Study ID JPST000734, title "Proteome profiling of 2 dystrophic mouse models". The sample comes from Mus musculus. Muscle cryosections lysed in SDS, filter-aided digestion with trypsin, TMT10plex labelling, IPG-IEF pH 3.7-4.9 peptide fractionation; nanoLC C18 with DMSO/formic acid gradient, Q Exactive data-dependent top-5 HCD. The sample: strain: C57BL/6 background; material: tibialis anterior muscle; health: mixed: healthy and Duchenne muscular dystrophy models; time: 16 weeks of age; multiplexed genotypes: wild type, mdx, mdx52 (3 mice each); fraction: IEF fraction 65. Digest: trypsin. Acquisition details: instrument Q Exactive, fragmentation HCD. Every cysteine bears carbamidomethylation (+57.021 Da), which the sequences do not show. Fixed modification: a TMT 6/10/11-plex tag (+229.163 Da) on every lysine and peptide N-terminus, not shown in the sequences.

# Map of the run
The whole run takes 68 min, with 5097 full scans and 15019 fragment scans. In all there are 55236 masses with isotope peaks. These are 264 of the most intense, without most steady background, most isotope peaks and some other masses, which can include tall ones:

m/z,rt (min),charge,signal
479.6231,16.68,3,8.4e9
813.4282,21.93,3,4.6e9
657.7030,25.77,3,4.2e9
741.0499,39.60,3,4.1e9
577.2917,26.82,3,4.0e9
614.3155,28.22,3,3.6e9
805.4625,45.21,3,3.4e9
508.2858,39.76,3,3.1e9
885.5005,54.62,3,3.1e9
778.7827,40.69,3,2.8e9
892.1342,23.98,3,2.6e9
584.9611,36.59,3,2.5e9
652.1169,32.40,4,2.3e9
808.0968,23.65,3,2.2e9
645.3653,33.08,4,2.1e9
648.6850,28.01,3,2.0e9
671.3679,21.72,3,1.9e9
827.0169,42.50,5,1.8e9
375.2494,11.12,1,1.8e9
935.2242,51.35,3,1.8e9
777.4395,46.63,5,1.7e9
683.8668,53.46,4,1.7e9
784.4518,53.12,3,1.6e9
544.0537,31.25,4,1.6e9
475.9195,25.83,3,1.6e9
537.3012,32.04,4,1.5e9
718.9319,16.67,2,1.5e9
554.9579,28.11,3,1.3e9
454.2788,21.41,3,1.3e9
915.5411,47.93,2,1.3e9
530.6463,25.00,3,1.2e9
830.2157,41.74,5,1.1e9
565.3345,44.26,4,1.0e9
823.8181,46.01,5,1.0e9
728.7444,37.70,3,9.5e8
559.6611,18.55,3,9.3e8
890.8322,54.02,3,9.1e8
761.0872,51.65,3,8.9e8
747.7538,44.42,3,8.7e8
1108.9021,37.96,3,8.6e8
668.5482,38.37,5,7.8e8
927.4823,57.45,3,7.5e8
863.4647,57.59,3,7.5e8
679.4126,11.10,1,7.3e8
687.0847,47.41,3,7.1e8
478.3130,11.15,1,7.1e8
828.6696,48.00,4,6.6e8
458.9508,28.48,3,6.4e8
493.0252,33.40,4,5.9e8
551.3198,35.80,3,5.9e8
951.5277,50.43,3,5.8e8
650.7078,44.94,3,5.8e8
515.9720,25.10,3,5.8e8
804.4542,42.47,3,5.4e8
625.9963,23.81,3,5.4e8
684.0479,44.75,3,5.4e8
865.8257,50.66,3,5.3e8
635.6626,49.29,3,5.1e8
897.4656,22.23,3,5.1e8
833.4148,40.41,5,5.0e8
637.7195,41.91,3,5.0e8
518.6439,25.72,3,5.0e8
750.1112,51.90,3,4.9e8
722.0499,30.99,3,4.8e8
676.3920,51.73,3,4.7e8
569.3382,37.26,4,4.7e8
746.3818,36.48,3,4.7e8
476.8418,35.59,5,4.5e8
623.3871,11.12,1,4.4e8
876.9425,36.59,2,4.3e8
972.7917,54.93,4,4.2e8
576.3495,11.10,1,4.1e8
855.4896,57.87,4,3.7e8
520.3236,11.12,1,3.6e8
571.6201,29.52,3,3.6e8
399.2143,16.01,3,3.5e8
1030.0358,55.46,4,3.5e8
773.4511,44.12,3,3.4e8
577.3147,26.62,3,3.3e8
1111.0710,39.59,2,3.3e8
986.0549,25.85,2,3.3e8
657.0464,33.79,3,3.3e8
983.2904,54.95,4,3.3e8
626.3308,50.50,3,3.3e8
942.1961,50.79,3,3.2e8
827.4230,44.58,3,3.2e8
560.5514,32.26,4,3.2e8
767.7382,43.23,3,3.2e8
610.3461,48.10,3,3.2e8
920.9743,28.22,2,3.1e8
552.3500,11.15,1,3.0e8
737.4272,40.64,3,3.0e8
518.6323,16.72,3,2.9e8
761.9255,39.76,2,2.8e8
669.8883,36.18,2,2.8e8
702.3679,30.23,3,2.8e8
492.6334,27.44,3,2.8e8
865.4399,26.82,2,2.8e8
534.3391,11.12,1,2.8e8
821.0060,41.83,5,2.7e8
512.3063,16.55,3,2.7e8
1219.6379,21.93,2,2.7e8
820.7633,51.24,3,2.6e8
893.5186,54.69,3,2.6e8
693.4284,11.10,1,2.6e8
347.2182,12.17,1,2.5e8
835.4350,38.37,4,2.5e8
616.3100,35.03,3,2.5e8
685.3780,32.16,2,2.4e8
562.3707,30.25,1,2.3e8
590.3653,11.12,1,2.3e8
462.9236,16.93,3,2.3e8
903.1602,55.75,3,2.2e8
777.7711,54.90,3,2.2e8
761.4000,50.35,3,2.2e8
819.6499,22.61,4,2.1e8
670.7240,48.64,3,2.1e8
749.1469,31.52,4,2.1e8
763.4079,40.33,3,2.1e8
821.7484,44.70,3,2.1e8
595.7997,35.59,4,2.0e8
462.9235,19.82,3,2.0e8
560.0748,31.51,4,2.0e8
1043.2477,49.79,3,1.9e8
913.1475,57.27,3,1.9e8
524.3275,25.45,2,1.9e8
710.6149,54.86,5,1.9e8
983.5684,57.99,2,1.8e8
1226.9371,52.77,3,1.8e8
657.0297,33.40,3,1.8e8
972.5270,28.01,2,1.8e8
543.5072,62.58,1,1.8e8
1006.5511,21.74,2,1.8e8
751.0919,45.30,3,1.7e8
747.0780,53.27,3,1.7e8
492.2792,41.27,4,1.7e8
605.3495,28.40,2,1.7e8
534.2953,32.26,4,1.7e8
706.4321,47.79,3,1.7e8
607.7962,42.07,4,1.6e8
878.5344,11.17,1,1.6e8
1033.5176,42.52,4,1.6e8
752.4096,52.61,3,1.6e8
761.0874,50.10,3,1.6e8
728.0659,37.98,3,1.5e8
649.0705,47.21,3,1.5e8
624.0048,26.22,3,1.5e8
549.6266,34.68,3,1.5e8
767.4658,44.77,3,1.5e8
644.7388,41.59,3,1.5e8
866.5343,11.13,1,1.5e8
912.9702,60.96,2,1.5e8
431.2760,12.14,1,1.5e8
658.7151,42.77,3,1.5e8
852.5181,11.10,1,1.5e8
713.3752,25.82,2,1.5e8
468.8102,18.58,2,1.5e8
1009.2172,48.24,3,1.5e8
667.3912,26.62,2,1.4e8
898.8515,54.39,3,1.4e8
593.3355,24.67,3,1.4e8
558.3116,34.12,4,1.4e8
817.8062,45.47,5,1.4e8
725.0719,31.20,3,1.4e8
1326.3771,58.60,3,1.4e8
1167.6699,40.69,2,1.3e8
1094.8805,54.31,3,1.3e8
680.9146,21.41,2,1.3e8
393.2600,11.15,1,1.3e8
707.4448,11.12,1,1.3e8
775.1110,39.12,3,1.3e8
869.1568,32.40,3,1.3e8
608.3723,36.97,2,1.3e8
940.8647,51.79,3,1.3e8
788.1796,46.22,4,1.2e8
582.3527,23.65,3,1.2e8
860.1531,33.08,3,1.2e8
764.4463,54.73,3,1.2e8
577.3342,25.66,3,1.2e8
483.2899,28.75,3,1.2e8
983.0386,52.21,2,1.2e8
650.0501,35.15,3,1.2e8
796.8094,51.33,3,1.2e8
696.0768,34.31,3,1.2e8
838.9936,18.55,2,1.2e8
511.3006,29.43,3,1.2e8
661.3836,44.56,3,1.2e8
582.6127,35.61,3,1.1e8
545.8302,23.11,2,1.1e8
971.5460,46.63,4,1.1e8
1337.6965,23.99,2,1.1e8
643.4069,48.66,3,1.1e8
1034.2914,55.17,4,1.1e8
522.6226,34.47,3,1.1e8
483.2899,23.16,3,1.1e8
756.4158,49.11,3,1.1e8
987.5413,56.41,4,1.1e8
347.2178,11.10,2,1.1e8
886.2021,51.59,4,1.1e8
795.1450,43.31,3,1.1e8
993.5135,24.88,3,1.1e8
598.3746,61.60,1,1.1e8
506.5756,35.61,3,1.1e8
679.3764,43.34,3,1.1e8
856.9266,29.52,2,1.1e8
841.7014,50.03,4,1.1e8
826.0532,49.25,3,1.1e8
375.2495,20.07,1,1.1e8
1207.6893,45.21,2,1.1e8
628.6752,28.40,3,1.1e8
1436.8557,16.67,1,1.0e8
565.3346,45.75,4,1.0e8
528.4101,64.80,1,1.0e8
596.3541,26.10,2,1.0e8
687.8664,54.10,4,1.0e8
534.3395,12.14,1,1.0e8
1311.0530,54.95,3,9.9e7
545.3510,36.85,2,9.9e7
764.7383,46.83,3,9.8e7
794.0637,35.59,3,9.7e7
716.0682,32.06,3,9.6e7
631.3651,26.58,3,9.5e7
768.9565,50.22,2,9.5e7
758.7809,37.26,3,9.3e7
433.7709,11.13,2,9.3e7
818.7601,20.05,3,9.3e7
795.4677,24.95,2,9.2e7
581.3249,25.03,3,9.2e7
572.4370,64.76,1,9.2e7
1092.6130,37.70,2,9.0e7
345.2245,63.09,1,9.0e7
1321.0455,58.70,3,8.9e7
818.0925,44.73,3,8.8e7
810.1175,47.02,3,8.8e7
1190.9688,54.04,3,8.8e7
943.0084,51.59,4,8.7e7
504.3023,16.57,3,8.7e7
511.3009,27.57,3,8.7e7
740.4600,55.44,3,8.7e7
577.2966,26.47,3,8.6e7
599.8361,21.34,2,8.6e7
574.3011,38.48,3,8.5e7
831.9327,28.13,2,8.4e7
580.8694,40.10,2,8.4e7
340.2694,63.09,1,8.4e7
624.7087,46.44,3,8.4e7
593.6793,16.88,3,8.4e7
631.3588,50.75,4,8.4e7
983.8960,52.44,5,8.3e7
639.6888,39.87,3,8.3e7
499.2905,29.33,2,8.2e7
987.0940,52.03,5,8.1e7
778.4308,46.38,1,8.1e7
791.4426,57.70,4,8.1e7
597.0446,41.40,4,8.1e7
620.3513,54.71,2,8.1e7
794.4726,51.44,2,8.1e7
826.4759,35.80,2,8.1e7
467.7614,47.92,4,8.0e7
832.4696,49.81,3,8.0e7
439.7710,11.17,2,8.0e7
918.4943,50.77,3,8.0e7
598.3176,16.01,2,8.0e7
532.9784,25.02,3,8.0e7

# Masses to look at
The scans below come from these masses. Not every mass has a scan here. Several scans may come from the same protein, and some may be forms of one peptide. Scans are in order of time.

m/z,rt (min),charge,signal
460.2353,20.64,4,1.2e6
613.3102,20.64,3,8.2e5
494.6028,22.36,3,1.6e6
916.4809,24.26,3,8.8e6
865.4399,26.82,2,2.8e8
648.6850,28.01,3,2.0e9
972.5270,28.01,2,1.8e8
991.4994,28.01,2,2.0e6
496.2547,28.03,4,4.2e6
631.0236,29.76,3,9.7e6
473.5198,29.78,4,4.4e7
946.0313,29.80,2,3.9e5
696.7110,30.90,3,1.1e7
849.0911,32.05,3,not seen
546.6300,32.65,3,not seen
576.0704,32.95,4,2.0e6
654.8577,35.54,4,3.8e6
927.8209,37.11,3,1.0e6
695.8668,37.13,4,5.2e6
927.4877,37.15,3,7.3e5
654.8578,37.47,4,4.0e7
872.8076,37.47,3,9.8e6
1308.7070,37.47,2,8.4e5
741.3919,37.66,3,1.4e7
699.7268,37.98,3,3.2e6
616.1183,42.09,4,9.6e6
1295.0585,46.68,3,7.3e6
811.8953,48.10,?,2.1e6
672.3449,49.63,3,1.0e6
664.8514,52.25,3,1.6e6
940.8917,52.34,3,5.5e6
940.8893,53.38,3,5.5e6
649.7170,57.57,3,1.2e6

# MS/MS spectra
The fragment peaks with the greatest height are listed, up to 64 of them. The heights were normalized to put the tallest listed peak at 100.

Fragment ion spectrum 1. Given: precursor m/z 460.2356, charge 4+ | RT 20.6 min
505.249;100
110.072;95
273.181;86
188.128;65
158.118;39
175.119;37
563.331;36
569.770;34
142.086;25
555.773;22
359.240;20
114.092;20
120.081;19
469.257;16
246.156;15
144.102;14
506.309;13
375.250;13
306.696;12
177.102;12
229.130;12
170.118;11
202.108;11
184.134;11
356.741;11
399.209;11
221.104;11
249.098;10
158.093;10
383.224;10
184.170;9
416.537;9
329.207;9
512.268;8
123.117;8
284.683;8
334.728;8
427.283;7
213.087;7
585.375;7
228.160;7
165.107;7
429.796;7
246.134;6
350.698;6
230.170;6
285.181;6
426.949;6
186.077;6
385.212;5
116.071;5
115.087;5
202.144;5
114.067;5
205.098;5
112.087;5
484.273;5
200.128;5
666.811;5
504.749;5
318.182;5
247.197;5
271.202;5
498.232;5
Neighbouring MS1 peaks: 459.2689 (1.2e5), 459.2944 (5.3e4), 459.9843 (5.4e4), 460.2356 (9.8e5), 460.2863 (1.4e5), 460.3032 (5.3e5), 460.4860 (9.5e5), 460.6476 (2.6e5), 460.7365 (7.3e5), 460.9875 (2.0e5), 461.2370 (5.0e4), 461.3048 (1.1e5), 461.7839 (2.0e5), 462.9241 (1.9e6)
Ion assignments: 175.119 (y1 +R), 246.156 (y2 +A), 359.240 (y3 +I), 506.309 (y4 +F), 563.331 (y5 +G), 350.698 (y6++ +H), 383.224 (b1 +H[Oxidation]), 512.268 (b2 +E), 399.209 (b4++ +ER), 505.249 (b6++ +PD), 569.770 (b7++ +E), 666.811 (b9++ +HG), 158.093 (y1-NH3), 229.130 (y2-NH3), 484.273 (a2), 177.102 (int(GF-CO)), 205.098 (int(GF)), 213.087 (int(PD)), 318.182 (int(GFI)), 498.232 (int(ERPD)), 110.072 (immonium H), 112.087 (immonium R-NH3), 120.081 (immonium F), 230.170 (tag ion)
Best match: H[Oxidation]EERPDEHGFIAR (prob. 0.90)

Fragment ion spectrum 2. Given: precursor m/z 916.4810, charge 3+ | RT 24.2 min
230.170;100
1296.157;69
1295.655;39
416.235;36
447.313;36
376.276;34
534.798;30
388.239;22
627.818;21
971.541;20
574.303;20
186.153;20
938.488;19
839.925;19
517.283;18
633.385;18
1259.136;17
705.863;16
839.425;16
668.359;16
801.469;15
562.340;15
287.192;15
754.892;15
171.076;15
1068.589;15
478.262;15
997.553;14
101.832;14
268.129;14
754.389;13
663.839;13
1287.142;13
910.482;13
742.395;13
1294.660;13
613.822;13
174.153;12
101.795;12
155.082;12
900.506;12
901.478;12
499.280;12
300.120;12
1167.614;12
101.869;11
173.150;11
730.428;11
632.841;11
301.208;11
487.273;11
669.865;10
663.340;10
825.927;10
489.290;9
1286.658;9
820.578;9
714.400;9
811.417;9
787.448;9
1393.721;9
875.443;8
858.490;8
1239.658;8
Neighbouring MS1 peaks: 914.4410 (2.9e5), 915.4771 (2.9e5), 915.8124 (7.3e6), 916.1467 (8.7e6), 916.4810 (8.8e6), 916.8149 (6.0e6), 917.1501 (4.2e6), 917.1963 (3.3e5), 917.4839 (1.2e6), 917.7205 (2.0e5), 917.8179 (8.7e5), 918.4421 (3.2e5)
Ion assignments: 1239.658 (y13), 287.192 (b1 +G), 487.273 (b3 +SP[Oxidation]), 754.389 (b6 +GPP[Oxidation]), 811.417 (b7 +G), 1286.658 (b12-H2O), 910.482 (prec-H2O+++), 230.170 (tag ion)
Best match: GSP[Oxidation]GPP[Oxidation]GPIGP[Oxidation]P[Oxidation]GFP[Oxidation]GAVGSP[Oxidation]GLPVRT (prob. 0.15); or GSP[Oxidation]GPP[Oxidation]GP[Oxidation]IGPP[Oxidation]GFP[Oxidation]GAVGSP[Oxidation]GLPVRT (prob. 0.15)
Positional isomers that this scan does not fully resolve.

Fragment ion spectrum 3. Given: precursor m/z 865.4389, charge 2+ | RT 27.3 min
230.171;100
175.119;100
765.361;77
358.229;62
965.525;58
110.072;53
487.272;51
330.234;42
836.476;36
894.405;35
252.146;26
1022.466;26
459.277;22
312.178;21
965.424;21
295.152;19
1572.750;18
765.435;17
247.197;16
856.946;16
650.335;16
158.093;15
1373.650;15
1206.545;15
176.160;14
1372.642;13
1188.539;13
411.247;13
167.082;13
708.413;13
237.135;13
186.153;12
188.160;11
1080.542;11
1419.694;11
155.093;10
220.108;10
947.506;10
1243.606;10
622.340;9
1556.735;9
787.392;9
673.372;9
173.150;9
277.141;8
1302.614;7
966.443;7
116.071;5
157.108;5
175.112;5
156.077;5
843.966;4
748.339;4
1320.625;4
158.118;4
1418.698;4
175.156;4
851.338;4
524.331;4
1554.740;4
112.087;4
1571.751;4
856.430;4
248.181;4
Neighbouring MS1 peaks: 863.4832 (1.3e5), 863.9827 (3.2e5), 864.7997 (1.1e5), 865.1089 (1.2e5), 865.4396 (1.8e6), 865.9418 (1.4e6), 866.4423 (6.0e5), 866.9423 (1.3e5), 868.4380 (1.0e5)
Ion assignments: 175.119 (y1 +R), 312.178 (y2 +H), 411.247 (y3 +V), 524.331 (y4 +I), 708.413 (y6 +PS), 765.435 (y7 +G), 836.476 (y8 +A), 965.525 (y9 +E), 1080.542 (y10 +D), 1243.606 (y11 +Y), 1372.642 (y12 +E), 358.229 (b1 +Q), 487.272 (b2 +E), 650.335 (b3 +Y), 765.361 (b4 +D), 894.405 (b5 +E), 1022.466 (b7 +AG), 1206.545 (b9 +PS), 1418.698 (b11 +IV), 157.108 (y1-H2O), 158.093 (y1-NH3), 295.152 (y2-NH3), 947.506 (y9-H2O), 748.339 (b4-NH3), 1188.539 (b9-H2O), 1302.614 (b10-NH3), 330.234 (a1), 459.277 (a2), 622.340 (a3), 856.430 (prec-H2O++), 237.135 (int(VH)), 110.072 (immonium H), 112.087 (immonium R-NH3), 230.171 (tag ion), 1373.650 (y12 M+1)
Best match: QEYDEAGPSIVHR (prob. 0.99)

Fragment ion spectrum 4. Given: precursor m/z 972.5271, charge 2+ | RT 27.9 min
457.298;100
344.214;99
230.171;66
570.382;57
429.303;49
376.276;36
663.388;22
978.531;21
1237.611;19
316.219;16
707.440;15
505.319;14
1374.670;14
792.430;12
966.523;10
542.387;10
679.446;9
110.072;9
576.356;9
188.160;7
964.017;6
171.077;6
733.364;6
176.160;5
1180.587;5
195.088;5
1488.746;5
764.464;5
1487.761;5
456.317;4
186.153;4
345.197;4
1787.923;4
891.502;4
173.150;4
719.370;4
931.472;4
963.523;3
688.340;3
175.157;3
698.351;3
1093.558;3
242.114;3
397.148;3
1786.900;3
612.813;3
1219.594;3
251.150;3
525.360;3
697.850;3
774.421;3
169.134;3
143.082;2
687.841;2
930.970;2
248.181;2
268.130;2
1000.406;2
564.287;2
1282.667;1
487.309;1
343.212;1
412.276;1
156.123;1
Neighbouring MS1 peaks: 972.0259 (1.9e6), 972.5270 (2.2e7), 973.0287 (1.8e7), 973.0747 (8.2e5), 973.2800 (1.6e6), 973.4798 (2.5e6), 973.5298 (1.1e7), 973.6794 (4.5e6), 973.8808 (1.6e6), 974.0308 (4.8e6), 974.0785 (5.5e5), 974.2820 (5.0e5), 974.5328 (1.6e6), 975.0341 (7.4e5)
Ion assignments: 376.276 (y1 +K), 505.319 (y2 +E), 576.356 (y3 +A), 663.388 (y4 +S), 792.430 (y5 +E), 891.502 (y6 +V), 978.531 (y7 +S), 1093.558 (y8 +D), 1180.587 (y9 +S), 1237.611 (y10 +G), 1374.670 (y11 +H), 687.841 (y11++), 1487.761 (y12 +I), 344.214 (b1 +N), 457.298 (b2 +I), 570.382 (b3 +I), 707.440 (b4 +H), 764.464 (b5 +G), 966.523 (b7 +SD), 487.309 (y2-H2O), 774.421 (y5-H2O), 1219.594 (y10-H2O), 316.219 (a1), 429.303 (a2), 542.387 (a3), 679.446 (a4), 963.523 (prec-H2O++), 964.017 (prec-NH3++), 195.088 (int(HG)), 251.150 (int(IH)), 397.148 (int(HGSD)), 110.072 (immonium H), 230.171 (tag ion), 688.340 (y11++ M+1)
Best match: NIIHGSDSVESAEK (prob. 0.99)

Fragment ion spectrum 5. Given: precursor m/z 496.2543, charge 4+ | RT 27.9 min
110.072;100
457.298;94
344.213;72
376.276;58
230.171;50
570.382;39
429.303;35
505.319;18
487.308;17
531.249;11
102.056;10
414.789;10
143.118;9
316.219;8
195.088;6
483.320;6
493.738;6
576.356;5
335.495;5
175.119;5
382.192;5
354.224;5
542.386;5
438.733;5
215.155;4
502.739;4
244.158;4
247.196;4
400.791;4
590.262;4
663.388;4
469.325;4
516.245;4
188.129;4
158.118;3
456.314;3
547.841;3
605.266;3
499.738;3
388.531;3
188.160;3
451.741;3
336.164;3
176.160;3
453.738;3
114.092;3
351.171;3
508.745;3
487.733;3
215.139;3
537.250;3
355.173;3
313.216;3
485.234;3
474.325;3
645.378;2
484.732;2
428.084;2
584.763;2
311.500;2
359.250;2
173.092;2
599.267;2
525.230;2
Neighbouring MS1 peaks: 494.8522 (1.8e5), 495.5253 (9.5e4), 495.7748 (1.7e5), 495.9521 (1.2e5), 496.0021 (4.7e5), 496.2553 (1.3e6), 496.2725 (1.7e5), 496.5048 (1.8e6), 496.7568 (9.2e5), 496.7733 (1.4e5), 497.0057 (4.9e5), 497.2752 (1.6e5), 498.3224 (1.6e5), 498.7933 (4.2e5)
Against scan 4, the neutral mass is about 37.95 Da heavier. Recurring here: scan 4's b1, b2, b3, y1, y2, y3 and y4.
Ion assignments: 376.276 (y1 +K), 505.319 (y2 +E), 576.356 (y3 +A), 663.388 (y4 +S), 344.213 (b1 +N), 457.298 (b2 +I), 570.382 (b3 +I), 354.224 (b4++ +H), 502.739 (b7++ +GSD[Cation:Ca]), 359.250 (y1-NH3), 487.308 (y2-H2O), 244.158 (y2-H2O++), 645.378 (y4-H2O), 493.738 (b7-H2O++), 537.250 (b8-H2O++), 316.219 (a1), 429.303 (a2), 542.386 (a3), 195.088 (int(HG)), 102.056 (immonium E), 110.072 (immonium H), 230.171 (tag ion)
Best match: NIIHGSDSVESAEK and a calcium ion in place of two protons (+37.947 Da), position not fixed by the fragments (prob. 0.90)

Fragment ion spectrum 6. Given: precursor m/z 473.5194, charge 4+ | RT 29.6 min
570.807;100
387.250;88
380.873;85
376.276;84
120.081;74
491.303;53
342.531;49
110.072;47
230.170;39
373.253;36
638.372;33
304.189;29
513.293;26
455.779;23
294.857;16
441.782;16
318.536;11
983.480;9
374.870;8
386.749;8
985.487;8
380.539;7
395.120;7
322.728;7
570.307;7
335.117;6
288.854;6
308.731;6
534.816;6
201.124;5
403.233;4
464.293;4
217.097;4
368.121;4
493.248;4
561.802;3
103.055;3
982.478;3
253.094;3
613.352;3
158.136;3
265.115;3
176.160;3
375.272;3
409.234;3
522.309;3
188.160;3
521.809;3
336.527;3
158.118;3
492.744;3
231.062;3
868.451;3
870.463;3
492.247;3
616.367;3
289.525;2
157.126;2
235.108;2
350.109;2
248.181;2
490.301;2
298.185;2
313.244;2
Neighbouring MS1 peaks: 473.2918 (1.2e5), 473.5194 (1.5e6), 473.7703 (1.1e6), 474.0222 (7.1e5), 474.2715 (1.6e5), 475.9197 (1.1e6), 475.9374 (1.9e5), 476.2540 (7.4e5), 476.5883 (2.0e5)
Ion assignments: 376.276 (y1 +K), 491.303 (y2 +D), 638.372 (y3 +F), 322.728 (b2++ +GK), 387.250 (b3++ +E), 455.779 (b4++ +H), 304.189 (b4+++), 513.293 (b5++ +D), 342.531 (b5+++), 570.807 (b6++ +D), 380.873 (b6+++), 561.802 (b6-H2O++), 231.062 (int(DD)), 253.094 (int(HD)), 368.121 (int(HDD)), 110.072 (immonium H), 120.081 (immonium F), 230.170 (tag ion)
Best match: GKEHDDIFDK (prob. 0.99)

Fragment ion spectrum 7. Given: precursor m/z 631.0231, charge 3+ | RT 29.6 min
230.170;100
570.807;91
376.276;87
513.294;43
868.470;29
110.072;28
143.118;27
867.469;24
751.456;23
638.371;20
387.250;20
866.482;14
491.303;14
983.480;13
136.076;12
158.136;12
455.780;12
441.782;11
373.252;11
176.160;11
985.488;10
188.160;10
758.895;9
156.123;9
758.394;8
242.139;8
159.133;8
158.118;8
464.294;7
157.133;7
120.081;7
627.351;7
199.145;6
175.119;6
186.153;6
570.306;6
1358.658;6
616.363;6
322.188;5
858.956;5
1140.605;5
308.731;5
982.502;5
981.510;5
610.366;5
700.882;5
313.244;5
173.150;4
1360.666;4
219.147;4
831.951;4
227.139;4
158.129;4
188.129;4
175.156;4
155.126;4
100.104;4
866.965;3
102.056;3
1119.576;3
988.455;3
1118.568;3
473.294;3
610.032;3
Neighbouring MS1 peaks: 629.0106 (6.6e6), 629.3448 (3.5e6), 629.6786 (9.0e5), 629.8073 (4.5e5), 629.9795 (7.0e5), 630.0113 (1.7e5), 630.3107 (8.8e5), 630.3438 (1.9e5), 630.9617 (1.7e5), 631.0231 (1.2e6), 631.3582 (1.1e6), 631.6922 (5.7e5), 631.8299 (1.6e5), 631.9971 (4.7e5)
The same neutral mass as scan 6, at another charge and at about the same time. Shared peaks include that scan's b3++, b4++, b5++, b6++, y1, y2 and y3.
Ion assignments: 376.276 (y1 +K), 491.303 (y2 +D), 638.371 (y3 +F), 751.456 (y4 +I), 866.482 (y5 +D), 981.510 (y6 +D), 1118.568 (y7 +H), 387.250 (b3++ +GKE), 455.780 (b4++ +H), 513.294 (b5++ +D), 1140.605 (b6 +D), 570.807 (b6++), 627.351 (b7++ +I), 700.882 (b8++ +F), 758.394 (b9++ +D), 473.294 (y2-H2O), 102.056 (immonium E), 110.072 (immonium H), 120.081 (immonium F), 230.170 (tag ion), 758.895 (b9++ M+1), 1119.576 (y7 M+1)
Best match: GKEHDDIFDK (prob. 0.99)

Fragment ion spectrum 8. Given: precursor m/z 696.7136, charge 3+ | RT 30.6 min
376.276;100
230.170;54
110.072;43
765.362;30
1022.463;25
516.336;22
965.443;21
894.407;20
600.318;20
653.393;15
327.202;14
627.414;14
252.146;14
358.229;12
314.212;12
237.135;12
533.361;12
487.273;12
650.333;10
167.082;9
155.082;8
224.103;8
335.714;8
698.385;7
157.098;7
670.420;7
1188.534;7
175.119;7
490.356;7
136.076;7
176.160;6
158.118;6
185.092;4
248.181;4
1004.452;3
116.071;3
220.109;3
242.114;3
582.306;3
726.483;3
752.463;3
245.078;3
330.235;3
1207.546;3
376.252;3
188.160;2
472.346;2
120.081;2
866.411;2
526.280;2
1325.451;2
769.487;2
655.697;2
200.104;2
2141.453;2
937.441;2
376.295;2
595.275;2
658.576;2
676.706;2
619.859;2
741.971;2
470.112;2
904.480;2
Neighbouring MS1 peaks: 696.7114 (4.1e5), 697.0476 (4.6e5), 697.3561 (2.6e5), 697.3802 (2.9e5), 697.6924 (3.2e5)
Relative to scan 3, this peptide measures about 358.26 Da heavier. The peaks in common include that scan's b1, b2, b3, b4, b5 and b7. Shifted by that mass: scan 3's y2 to 670.420 (y3 here), y3 to 769.487 (y4 here).
Ion assignments: 376.276 (y1 +K), 533.361 (y2 +R[Deamidated]), 670.420 (y3 +H), 335.714 (y3++), 769.487 (y4 +V), 358.229 (b1 +Q), 487.273 (b2 +E), 650.333 (b3 +Y), 765.362 (b4 +D), 894.407 (b5 +E), 965.443 (b6 +A), 1022.463 (b7 +G), 516.336 (y2-NH3), 653.393 (y3-NH3), 327.202 (y3-NH3++), 752.463 (y4-NH3), 1004.452 (b7-H2O), 1188.534 (b9-H2O), 330.235 (a1), 866.411 (a5), 937.441 (a6), 155.082 (int(GP)), 157.098 (int(PS-CO)), 167.082 (int(PS-H2O)), 185.092 (int(PS)), 224.103 (int(GPS-H2O)), 237.135 (int(VH)), 242.114 (int(GPS)), 245.078 (int(DE)), 110.072 (immonium H), 136.076 (immonium Y), 230.170 (tag ion)
Best match: QEYDEAGPSIVHR[Deamidated]K (prob. 0.90)

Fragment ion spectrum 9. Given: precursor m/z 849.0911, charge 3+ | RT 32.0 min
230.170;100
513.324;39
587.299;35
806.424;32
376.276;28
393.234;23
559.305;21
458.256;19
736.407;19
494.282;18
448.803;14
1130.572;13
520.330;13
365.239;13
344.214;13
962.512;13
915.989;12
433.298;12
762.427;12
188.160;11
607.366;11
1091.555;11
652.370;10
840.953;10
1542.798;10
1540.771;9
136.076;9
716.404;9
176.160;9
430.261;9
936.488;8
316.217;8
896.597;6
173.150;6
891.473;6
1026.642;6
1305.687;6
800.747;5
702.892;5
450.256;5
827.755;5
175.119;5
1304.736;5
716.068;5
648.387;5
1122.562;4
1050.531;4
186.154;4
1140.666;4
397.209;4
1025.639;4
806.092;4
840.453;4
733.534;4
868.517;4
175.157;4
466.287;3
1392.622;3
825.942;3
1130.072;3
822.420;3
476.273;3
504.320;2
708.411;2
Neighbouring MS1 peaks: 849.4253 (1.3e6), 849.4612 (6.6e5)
Ion assignments: 376.276 (y1 +K), 733.534 (y2 +K), 896.597 (y3 +Y), 448.803 (y3++), 1025.639 (y4 +E), 513.324 (y4++), 1140.666 (y5 +D), 652.370 (y6++ +Y), 702.892 (y7++ +T), 344.214 (b1 +N), 458.256 (b2 +N), 587.299 (b3 +E), 504.320 (y4-H2O++), 316.217 (a1), 430.261 (a2), 559.305 (a3), 827.755 (prec-CH4SO+++), 136.076 (immonium Y), 230.170 (tag ion)
Best match: NNEPM[Oxidation]M[Oxidation]YTYDEYKK (prob. 0.99)

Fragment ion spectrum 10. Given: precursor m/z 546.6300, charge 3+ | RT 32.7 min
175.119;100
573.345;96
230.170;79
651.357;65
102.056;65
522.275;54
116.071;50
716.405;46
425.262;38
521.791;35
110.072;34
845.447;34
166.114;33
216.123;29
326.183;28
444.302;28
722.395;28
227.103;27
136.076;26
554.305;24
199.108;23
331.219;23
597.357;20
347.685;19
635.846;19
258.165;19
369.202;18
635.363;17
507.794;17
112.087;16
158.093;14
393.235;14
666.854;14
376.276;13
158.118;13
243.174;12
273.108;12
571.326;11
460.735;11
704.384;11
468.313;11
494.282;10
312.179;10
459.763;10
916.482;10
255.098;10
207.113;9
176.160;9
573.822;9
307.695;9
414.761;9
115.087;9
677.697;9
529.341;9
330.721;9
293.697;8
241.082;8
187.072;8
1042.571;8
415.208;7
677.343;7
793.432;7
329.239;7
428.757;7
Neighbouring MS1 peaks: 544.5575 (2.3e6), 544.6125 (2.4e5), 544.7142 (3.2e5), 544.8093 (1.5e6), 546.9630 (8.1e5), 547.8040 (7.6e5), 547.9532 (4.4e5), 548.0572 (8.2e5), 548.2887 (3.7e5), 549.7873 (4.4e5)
Ion assignments: 175.119 (y1 +R), 312.179 (y2 +H), 425.262 (y3 +I), 554.305 (y4 +E), 651.357 (y5 +P), 326.183 (y5++), 722.395 (y6 +A), 793.432 (y7 +A), 331.219 (b1 +T), 444.302 (b2 +I), 573.345 (b3 +E), 716.405 (b4 +E[Methyl]), 845.447 (b5 +E), 916.482 (b6 +A), 158.093 (y1-NH3), 704.384 (y6-H2O), 199.108 (int(PE-CO)), 227.103 (int(PE)), 255.098 (int(EE[Methyl]-H2O)), 273.108 (int(EE[Methyl])), 102.056 (immonium E), 110.072 (immonium H), 112.087 (immonium R-NH3), 230.170 (tag ion)
Best match: TIEE[Methyl]EAAPEIHR (prob. 0.90)

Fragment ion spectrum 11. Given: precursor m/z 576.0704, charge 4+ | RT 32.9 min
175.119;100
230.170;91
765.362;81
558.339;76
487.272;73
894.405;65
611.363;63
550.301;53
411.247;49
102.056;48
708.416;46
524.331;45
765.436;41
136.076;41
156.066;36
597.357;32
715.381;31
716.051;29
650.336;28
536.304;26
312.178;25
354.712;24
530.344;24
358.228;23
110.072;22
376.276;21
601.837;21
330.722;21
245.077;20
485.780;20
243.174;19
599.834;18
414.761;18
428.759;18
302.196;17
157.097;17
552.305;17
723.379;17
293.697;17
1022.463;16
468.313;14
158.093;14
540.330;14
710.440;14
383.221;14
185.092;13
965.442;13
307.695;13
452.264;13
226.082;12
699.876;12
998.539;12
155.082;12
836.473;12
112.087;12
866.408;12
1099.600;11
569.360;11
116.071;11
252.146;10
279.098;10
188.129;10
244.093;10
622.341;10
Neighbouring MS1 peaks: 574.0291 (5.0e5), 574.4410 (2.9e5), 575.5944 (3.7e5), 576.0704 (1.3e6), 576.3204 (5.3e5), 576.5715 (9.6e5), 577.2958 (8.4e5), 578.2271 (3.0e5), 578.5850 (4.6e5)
Compared with scan 3, the neutral mass is about 571.39 Da heavier. Recurring here: scan 3's y1, y2, y3, y4, y6, y7 and y8.
Ion assignments: 175.119 (y1 +R), 312.178 (y2 +H), 411.247 (y3 +V), 524.331 (y4 +I), 611.363 (y5 +S), 708.416 (y6 +P), 354.712 (y6++), 765.436 (y7 +G), 383.221 (y7++), 836.473 (y8 +A), 158.093 (y1-NH3), 102.056 (immonium E), 110.072 (immonium H), 112.087 (immonium R-NH3), 136.076 (immonium Y), 230.170 (tag ion)
Best match: ITKQEYDEAGPSIVHR (prob. 0.99)

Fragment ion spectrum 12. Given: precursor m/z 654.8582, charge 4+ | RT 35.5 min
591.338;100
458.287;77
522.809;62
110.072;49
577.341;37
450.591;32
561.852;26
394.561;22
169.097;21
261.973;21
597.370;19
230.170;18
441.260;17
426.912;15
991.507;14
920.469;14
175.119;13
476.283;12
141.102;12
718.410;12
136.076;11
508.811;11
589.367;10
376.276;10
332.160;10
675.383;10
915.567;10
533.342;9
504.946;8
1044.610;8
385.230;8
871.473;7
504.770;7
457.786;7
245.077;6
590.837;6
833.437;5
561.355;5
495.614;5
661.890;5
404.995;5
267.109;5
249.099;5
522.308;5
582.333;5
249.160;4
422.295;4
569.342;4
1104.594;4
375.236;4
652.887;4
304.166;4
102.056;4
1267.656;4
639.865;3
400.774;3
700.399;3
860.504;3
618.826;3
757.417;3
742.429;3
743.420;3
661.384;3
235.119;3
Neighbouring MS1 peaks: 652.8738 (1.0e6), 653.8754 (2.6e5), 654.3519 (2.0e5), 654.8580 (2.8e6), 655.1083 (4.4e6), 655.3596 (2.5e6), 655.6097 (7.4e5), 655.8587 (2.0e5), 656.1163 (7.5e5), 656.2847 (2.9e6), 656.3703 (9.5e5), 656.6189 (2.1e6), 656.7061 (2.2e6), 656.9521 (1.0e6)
Ion assignments: 175.119 (y1 +R), 375.236 (y3 +TV), 476.283 (y4 +T), 589.367 (y5 +I), 718.410 (y6 +E), 833.437 (y7 +D), 920.469 (y8 +S), 991.507 (y9 +A), 1104.594 (y10 +L), 1267.656 (y11 +Y), 400.774 (b3++ +KVN), 915.567 (b4 +D), 458.287 (b4++), 1044.610 (b5 +E), 522.809 (b5++), 591.338 (b6++ +H), 394.561 (b6+++), 639.865 (b7++ +P), 426.912 (b7+++), 675.383 (b8++ +A), 450.591 (b8+++), 504.946 (b9+++ +Y), 700.399 (y6-H2O), 582.333 (b6-H2O++), 141.102 (int(PA-CO)), 169.097 (int(PA)), 235.119 (int(HP)), 245.077 (int(DE)), 249.099 (int(EH-H2O)), 267.109 (int(EH)), 332.160 (int(PAY)), 102.056 (immonium E), 110.072 (immonium H), 136.076 (immonium Y), 230.170 (tag ion)
Best match: KVNDEHPAYLASDEITTVR (prob. 0.99)

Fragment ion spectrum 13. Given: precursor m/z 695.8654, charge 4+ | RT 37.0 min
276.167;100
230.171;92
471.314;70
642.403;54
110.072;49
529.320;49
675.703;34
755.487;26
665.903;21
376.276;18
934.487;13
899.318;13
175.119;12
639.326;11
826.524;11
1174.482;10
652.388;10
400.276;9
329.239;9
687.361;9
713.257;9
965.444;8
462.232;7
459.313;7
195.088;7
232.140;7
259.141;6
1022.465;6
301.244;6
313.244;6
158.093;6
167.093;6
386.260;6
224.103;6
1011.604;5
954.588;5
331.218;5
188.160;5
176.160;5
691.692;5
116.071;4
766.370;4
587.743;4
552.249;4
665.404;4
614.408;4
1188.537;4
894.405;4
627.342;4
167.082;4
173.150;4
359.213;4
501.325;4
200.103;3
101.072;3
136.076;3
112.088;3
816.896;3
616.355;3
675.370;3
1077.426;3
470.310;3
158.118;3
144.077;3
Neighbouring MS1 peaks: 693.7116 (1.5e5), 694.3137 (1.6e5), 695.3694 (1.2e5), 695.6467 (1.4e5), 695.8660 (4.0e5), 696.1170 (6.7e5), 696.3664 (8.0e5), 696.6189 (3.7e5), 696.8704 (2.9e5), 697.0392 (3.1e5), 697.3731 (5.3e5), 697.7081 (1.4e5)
Ion assignments: 175.119 (y1 +R), 276.167 (y2 +T), 462.232 (y4 +AD), 1077.426 (y9), 1174.482 (y10 +P), 587.743 (y10++), 766.370 (y11++ +K), 816.896 (y12++ +T), 329.239 (b1 +V), 400.276 (b2 +A), 529.320 (b3 +E), 642.403 (b4 +L), 755.487 (b5 +L), 826.524 (b6 +A), 954.588 (b7 +Q), 1011.604 (b8 +G), 158.093 (y1-NH3), 259.141 (y2-NH3), 616.355 (b10-H2O++), 301.244 (a1), 501.325 (a3), 614.408 (a4), 167.093 (int(GH-CO)), 195.088 (int(GH)), 200.103 (int(AQ)), 459.313 (int(TK)), 713.257 (int(PPECND)), 101.072 (immonium Q), 110.072 (immonium H), 112.088 (immonium R-NH3), 230.171 (tag ion)
Best match: VAELLAQGHTKPPECNDADTR (prob. 0.99)

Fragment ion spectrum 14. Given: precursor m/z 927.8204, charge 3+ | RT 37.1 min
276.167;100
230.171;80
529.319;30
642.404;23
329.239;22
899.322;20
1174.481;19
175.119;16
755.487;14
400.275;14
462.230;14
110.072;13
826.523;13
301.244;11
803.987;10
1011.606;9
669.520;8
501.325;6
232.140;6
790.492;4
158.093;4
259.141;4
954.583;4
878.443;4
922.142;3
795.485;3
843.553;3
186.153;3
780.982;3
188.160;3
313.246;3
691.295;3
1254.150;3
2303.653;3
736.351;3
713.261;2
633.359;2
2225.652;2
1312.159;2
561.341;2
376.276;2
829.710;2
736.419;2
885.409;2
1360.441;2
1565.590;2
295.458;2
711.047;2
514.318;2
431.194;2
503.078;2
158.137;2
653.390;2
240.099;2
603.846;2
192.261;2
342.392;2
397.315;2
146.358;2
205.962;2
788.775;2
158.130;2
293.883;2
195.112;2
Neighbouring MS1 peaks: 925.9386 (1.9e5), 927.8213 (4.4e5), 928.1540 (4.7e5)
Ion assignments: 175.119 (y1 +R), 276.167 (y2 +T), 462.230 (y4 +AD), 691.295 (y6 +ND), 1174.481 (y10), 329.239 (b1 +V), 400.275 (b2 +A), 529.319 (b3 +E), 642.404 (b4 +L), 755.487 (b5 +L), 826.523 (b6 +A), 954.583 (b7 +Q), 1011.606 (b8 +G), 803.987 (b11++ +HTK), 158.093 (y1-NH3), 259.141 (y2-NH3), 301.244 (a1), 501.325 (a3), 195.112 (int(PP)), 653.390 (int(GHTK)), 713.261 (int(PPECND)), 110.072 (immonium H), 230.171 (tag ion)
Best match: VAELLAQGHTKPPECNDADTR selected as M+1 (prob. 0.99)

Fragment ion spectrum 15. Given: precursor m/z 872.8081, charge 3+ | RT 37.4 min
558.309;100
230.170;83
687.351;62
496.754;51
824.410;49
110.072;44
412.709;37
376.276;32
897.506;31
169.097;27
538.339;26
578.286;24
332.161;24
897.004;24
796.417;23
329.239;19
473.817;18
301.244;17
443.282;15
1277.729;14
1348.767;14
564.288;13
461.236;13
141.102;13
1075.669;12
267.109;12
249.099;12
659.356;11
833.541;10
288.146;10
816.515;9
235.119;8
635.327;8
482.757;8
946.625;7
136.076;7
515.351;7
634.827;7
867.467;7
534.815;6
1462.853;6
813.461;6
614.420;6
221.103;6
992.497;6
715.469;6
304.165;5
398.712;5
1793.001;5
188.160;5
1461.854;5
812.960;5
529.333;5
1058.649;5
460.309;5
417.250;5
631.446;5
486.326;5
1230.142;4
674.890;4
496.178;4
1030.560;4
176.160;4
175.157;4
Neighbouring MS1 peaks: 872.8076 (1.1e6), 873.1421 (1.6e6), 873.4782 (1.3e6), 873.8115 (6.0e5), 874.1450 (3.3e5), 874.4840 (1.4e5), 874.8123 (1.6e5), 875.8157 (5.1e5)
Ion assignments: 376.276 (y1 +K), 631.446 (y3 +VR), 833.541 (y5 +TT), 946.625 (y6 +I), 473.817 (y6++), 1075.669 (y7 +E), 538.339 (y7++), 1277.729 (y9 +SD), 1348.767 (y10 +A), 674.890 (y10++), 1461.854 (y11 +L), 812.960 (y12++ +Y), 1793.001 (y14 +PA), 897.004 (y14++), 329.239 (b1 +V), 443.282 (b2 +N), 558.309 (b3 +D), 687.351 (b4 +E), 824.410 (b5 +H), 412.709 (b5++), 461.236 (b6++ +P), 992.497 (b7 +A), 496.754 (b7++), 578.286 (b8++ +Y), 634.827 (b9++ +L), 515.351 (y2-NH3), 614.420 (y3-NH3), 715.469 (y4-NH3), 816.515 (y5-NH3), 1058.649 (y7-NH3), 529.333 (y7-H2O++), 301.244 (a1), 659.356 (a4), 796.417 (a5), 141.102 (int(PA-CO)), 169.097 (int(PA)), 235.119 (int(HP)), 249.099 (int(EH-H2O)), 267.109 (int(EH)), 332.161 (int(PAY)), 496.178 (int(NDEH)), 110.072 (immonium H), 136.076 (immonium Y), 230.170 (tag ion), 635.327 (b9++ M+1), 813.461 (y12++ M+1), 897.506 (y14++ M+1), 1462.853 (y11 M+1)
Best match: VNDEHPAYLASDEITTVRK (prob. 0.99)

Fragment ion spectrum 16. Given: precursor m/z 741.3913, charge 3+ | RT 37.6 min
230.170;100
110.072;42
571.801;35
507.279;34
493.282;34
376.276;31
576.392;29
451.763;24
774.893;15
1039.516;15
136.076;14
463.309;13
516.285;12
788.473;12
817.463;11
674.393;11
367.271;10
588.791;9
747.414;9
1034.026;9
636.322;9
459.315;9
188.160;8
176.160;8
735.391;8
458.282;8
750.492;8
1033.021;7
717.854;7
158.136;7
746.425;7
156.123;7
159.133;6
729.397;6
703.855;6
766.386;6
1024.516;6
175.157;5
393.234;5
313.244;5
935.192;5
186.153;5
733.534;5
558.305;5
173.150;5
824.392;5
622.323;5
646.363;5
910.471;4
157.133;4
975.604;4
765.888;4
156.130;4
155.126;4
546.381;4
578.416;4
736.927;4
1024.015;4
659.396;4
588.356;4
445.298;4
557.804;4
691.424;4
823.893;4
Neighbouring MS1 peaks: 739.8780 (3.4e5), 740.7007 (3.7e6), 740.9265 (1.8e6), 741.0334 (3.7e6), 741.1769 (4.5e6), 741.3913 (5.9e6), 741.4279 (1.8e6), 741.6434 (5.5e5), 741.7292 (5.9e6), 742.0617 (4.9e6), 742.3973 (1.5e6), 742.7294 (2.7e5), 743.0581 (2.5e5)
Ion assignments: no assignments
Best match: no peptide assigned

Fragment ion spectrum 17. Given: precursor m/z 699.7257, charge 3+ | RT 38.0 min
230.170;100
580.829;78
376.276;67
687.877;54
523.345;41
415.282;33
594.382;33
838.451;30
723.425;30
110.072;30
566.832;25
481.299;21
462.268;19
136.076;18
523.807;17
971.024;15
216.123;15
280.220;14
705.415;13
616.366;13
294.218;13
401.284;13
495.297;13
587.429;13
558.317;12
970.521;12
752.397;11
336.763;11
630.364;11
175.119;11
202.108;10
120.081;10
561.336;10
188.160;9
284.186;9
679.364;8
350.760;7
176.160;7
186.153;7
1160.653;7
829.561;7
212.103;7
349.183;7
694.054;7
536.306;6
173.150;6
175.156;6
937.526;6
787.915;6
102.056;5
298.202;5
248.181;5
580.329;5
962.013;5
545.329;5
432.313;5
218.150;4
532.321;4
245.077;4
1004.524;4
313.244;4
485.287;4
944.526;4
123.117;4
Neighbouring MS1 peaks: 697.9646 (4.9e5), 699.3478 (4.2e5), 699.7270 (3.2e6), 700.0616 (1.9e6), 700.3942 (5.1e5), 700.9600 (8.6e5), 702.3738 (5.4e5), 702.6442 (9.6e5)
Ion assignments: 376.276 (y1 +K), 523.345 (y2 +F), 594.382 (y3 +A), 723.425 (y4 +E), 838.451 (y5 +D), 937.526 (y6 +V), 587.429 (b1 +K), 294.218 (b1++), 350.760 (b2++ +L), 829.561 (b3 +E), 415.282 (b3++), 495.297 (b4++ +C), 523.807 (b5++ +G), 1160.653 (b6 +N), 580.829 (b6++), 630.364 (b7++ +V), 687.877 (b8++ +D), 752.397 (b9++ +E), 787.915 (b10++ +A), 705.415 (y4-H2O), 679.364 (b8-NH3++), 694.054 (prec-NH3+++), 245.077 (int(DE)), 102.056 (immonium E), 120.081 (immonium F), 230.170 (tag ion)
Best match: KLECGNVDEAFK (prob. 0.99)

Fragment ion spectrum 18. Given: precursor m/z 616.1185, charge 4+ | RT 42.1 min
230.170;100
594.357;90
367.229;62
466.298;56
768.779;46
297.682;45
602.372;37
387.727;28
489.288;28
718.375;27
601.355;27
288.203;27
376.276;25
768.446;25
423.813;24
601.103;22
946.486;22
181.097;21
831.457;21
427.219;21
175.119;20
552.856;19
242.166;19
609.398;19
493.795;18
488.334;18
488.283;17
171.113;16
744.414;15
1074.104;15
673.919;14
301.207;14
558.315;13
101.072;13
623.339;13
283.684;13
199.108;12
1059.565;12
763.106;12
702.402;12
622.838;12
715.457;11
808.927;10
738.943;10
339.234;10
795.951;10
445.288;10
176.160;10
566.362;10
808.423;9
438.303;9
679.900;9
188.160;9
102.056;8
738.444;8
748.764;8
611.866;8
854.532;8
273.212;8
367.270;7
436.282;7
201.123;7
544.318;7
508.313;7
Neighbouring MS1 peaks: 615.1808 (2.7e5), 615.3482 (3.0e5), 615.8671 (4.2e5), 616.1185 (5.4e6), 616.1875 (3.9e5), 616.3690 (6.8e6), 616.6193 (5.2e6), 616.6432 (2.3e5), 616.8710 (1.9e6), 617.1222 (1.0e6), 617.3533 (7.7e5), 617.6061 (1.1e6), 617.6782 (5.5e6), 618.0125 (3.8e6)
Ion assignments: 376.276 (y1 +K), 367.270 (y2++ +K), 423.813 (y3++ +I), 488.334 (y4++ +E), 552.856 (y5++ +E), 609.398 (y6++ +L), 673.919 (y7++ +E), 738.444 (y8++ +E), 795.951 (y9++ +D), 301.207 (b1 +A), 489.288 (b3 +ST), 602.372 (b4 +L), 715.457 (b5 +L), 436.282 (b6++ +R), 493.795 (b7++ +D), 558.315 (b8++ +E), 622.838 (b9++ +E), 808.423 (b12++ +LEE), 854.532 (b6-NH3), 273.212 (a1), 611.866 (prec-NH3++++), 102.056 (immonium E), 230.170 (tag ion), 623.339 (b9++ M+1), 738.943 (y8++ M+1), 808.927 (b12++ M+1)
Best match: ASTLLRDEELEEIKK (prob. 0.99)

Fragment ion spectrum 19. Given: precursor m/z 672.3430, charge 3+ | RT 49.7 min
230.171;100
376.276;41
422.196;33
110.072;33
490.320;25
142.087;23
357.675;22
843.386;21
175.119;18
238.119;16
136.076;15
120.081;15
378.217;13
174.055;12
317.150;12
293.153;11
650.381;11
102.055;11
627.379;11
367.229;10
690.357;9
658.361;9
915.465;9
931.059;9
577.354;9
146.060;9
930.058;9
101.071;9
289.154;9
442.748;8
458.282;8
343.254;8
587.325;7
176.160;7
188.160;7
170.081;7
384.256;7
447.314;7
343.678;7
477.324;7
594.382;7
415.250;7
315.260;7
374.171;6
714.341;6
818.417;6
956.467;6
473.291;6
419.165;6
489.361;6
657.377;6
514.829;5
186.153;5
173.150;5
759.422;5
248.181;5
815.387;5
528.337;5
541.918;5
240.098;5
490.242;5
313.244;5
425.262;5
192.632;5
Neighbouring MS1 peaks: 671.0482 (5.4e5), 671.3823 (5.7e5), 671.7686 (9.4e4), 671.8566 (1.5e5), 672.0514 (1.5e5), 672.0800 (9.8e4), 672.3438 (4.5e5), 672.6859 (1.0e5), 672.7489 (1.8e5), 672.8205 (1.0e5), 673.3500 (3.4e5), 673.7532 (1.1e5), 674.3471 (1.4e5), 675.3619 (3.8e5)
Ion assignments: 175.119 (y1 +R), 490.242 (y3 +WE), 690.357 (y5 +SL), 818.417 (y6 +Q), 367.229 (b1 +H), 293.153 (b2++ +W[Dioxidation]), 714.341 (b3 +E), 357.675 (b3++), 843.386 (b4 +E), 422.196 (b4++), 956.467 (b5 +I), 815.387 (a4), 101.071 (immonium Q), 102.055 (immonium E), 110.072 (immonium H), 230.171 (tag ion)
Best match: HW[Dioxidation]EEILQQSLWER (prob. 0.90)

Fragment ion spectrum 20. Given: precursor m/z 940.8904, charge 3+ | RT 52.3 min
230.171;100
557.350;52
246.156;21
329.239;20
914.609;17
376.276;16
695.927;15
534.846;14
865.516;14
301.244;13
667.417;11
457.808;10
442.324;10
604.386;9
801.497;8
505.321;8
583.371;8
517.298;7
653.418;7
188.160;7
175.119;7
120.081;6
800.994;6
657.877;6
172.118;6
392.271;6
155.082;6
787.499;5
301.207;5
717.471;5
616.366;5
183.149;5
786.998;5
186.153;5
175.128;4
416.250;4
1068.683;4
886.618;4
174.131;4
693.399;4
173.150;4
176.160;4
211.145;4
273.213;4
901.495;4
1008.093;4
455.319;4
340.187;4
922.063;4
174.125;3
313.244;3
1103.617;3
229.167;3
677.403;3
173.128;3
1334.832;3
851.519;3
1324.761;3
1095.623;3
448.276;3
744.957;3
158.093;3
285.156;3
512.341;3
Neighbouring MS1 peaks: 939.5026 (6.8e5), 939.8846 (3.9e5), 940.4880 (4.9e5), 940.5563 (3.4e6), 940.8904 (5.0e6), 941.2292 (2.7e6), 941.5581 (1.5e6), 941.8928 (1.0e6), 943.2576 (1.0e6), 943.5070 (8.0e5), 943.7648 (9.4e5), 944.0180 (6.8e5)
Ion assignments: no assignments
Best match: none found

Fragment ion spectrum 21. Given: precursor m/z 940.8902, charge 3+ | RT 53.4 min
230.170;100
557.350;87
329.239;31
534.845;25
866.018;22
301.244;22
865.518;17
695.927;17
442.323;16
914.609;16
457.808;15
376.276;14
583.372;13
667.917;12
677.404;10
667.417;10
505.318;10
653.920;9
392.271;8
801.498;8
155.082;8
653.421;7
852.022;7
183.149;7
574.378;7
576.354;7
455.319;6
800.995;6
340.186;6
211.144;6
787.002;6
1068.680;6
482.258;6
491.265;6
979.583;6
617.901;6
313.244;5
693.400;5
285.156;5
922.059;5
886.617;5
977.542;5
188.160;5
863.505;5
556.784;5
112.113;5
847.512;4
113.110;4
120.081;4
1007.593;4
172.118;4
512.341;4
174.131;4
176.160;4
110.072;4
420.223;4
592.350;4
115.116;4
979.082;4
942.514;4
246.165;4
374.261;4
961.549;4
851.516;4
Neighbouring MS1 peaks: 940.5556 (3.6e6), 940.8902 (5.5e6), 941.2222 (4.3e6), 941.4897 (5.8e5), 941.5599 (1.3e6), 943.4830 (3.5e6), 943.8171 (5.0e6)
Ion assignments: 376.276 (y1 +K), 557.350 (b3 +DLV), 914.609 (b4 +K), 457.808 (b4++), 1068.680 (b6 +PG), 534.845 (b6++), 886.617 (a4), 512.341 (int(KPG)), 230.170 (tag ion)
Best match: DLVKPGDENLREM[Oxidation]NKK selected as M+2 (prob. 0.25)

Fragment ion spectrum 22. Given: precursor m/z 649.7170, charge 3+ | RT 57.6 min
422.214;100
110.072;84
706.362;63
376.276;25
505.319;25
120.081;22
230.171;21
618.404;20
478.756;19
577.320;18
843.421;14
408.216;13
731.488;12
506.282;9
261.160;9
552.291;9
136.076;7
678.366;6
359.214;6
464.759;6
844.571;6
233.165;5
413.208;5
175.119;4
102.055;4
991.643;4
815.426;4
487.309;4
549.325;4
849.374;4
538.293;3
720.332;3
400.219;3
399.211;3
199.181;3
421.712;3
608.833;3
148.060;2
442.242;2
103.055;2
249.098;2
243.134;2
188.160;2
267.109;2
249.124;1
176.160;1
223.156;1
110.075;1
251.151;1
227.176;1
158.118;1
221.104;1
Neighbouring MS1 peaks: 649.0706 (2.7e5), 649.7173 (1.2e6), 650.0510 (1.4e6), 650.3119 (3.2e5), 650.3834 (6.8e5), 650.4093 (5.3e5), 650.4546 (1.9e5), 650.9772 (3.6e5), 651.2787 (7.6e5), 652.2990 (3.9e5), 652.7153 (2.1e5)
Ion assignments: 376.276 (y1 +K), 505.319 (y2 +E), 618.404 (y3 +I), 731.488 (y4 +L), 844.571 (y5 +L), 991.643 (y6 +F), 359.214 (b1 +E), 506.282 (b2 +F), 577.320 (b3 +A), 706.362 (b4 +E), 843.421 (b5 +H), 422.214 (b5++), 478.756 (b6++ +I), 552.291 (b7++ +F), 608.833 (b8++ +L), 487.309 (y2-H2O), 413.208 (b5-H2O++), 549.325 (a3), 678.366 (a4), 815.426 (a5), 199.181 (int(LL-CO)), 223.156 (int(HI-CO)), 227.176 (int(LL)), 233.165 (int(IF-CO)), 243.134 (int(IE)), 249.098 (int(EH-H2O)), 251.151 (int(HI)), 261.160 (int(IF)), 267.109 (int(EH)), 102.055 (immonium E), 110.072 (immonium H), 120.081 (immonium F), 230.171 (tag ion)
Best match: EFAEHIFLLIEK (prob. 0.99)

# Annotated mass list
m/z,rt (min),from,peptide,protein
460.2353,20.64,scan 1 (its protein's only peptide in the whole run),H[Oxidation]EERPDEHGFIAR,Hspb6 (rests on one peptide)
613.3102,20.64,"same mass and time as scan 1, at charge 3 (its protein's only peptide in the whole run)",H[Oxidation]EERPDEHGFIAR,Hspb6 (rests on one peptide)
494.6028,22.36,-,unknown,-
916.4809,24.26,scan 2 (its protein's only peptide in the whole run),GSP[Oxidation]GPP[Oxidation]GPIGP[Oxidation]P[Oxidation]GFP[Oxidation]GAVGSP[Oxidation]GLPVRT (only a guess),"Col16a1, if the peptide is right (rests on one peptide)"
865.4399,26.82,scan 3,QEYDEAGPSIVHR,Acta1 (or a close relative)
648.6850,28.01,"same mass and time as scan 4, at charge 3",NIIHGSDSVESAEK,Nme2
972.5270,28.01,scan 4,NIIHGSDSVESAEK,Nme2
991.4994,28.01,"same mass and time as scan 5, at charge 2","NIIHGSDSVESAEK, carrying a calcium ion in place of two protons (+37.947 Da) at an undetermined site",Nme2
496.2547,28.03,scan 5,"NIIHGSDSVESAEK plus a calcium ion in place of two protons (+37.947 Da), site not determined",Nme2
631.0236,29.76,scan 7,GKEHDDIFDK,Opa1
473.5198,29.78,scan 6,GKEHDDIFDK,Opa1
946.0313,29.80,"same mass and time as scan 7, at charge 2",GKEHDDIFDK,Opa1
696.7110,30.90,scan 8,QEYDEAGPSIVHR[Deamidated]K,Acta1 (or a close relative)
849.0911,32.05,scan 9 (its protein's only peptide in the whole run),NNEPM[Oxidation]M[Oxidation]YTYDEYKK,Col8a1 (rests on one peptide)
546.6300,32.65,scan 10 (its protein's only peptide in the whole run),TIEE[Methyl]EAAPEIHR,Cacna1s (rests on one peptide)
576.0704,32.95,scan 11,ITKQEYDEAGPSIVHR,Acta1
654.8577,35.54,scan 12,KVNDEHPAYLASDEITTVR,Opa1
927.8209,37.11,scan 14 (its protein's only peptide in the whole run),VAELLAQGHTKPPECNDADTR selected as M+1,Fbxw5 (rests on one peptide)
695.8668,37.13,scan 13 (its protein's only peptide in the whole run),VAELLAQGHTKPPECNDADTR,Fbxw5 (rests on one peptide)
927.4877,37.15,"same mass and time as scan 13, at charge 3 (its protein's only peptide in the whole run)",VAELLAQGHTKPPECNDADTR,Fbxw5 (rests on one peptide)
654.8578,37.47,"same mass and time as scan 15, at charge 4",VNDEHPAYLASDEITTVRK,Opa1
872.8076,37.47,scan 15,VNDEHPAYLASDEITTVRK,Opa1
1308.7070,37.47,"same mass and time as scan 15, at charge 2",VNDEHPAYLASDEITTVRK,Opa1
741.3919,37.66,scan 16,unknown,-
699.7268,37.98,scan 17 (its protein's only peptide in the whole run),KLECGNVDEAFK,Aox1 (rests on one peptide)
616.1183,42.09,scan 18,ASTLLRDEELEEIKK,Chp1
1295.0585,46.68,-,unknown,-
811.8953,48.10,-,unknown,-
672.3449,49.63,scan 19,HW[Dioxidation]EEILQQSLWER,Opa1
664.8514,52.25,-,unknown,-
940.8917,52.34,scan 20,unknown,-
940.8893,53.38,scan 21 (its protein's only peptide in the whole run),DLVKPGDENLREM[Oxidation]NKK selected as M+2 (only a guess),"Gripap1, if the peptide is right (rests on one peptide)"
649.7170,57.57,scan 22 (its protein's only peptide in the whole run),EFAEHIFLLIEK,Cmas (rests on one peptide)

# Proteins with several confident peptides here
- Scans 3, 8 and 11: 3 peptides of Actin, alpha skeletal muscle (Acta1, P68134). These scans cover residues 359-375 of its 377 residues. 2 of the peptides could also come from a close relative.
- Scans 6, 7, 12, 15 and 19: 4 peptides of Dynamin-like GTPase OPA1, mitochondrial (Opa1, P58281). These scans cover residues 615-627, 690-699 and 800-819 of its 960 residues.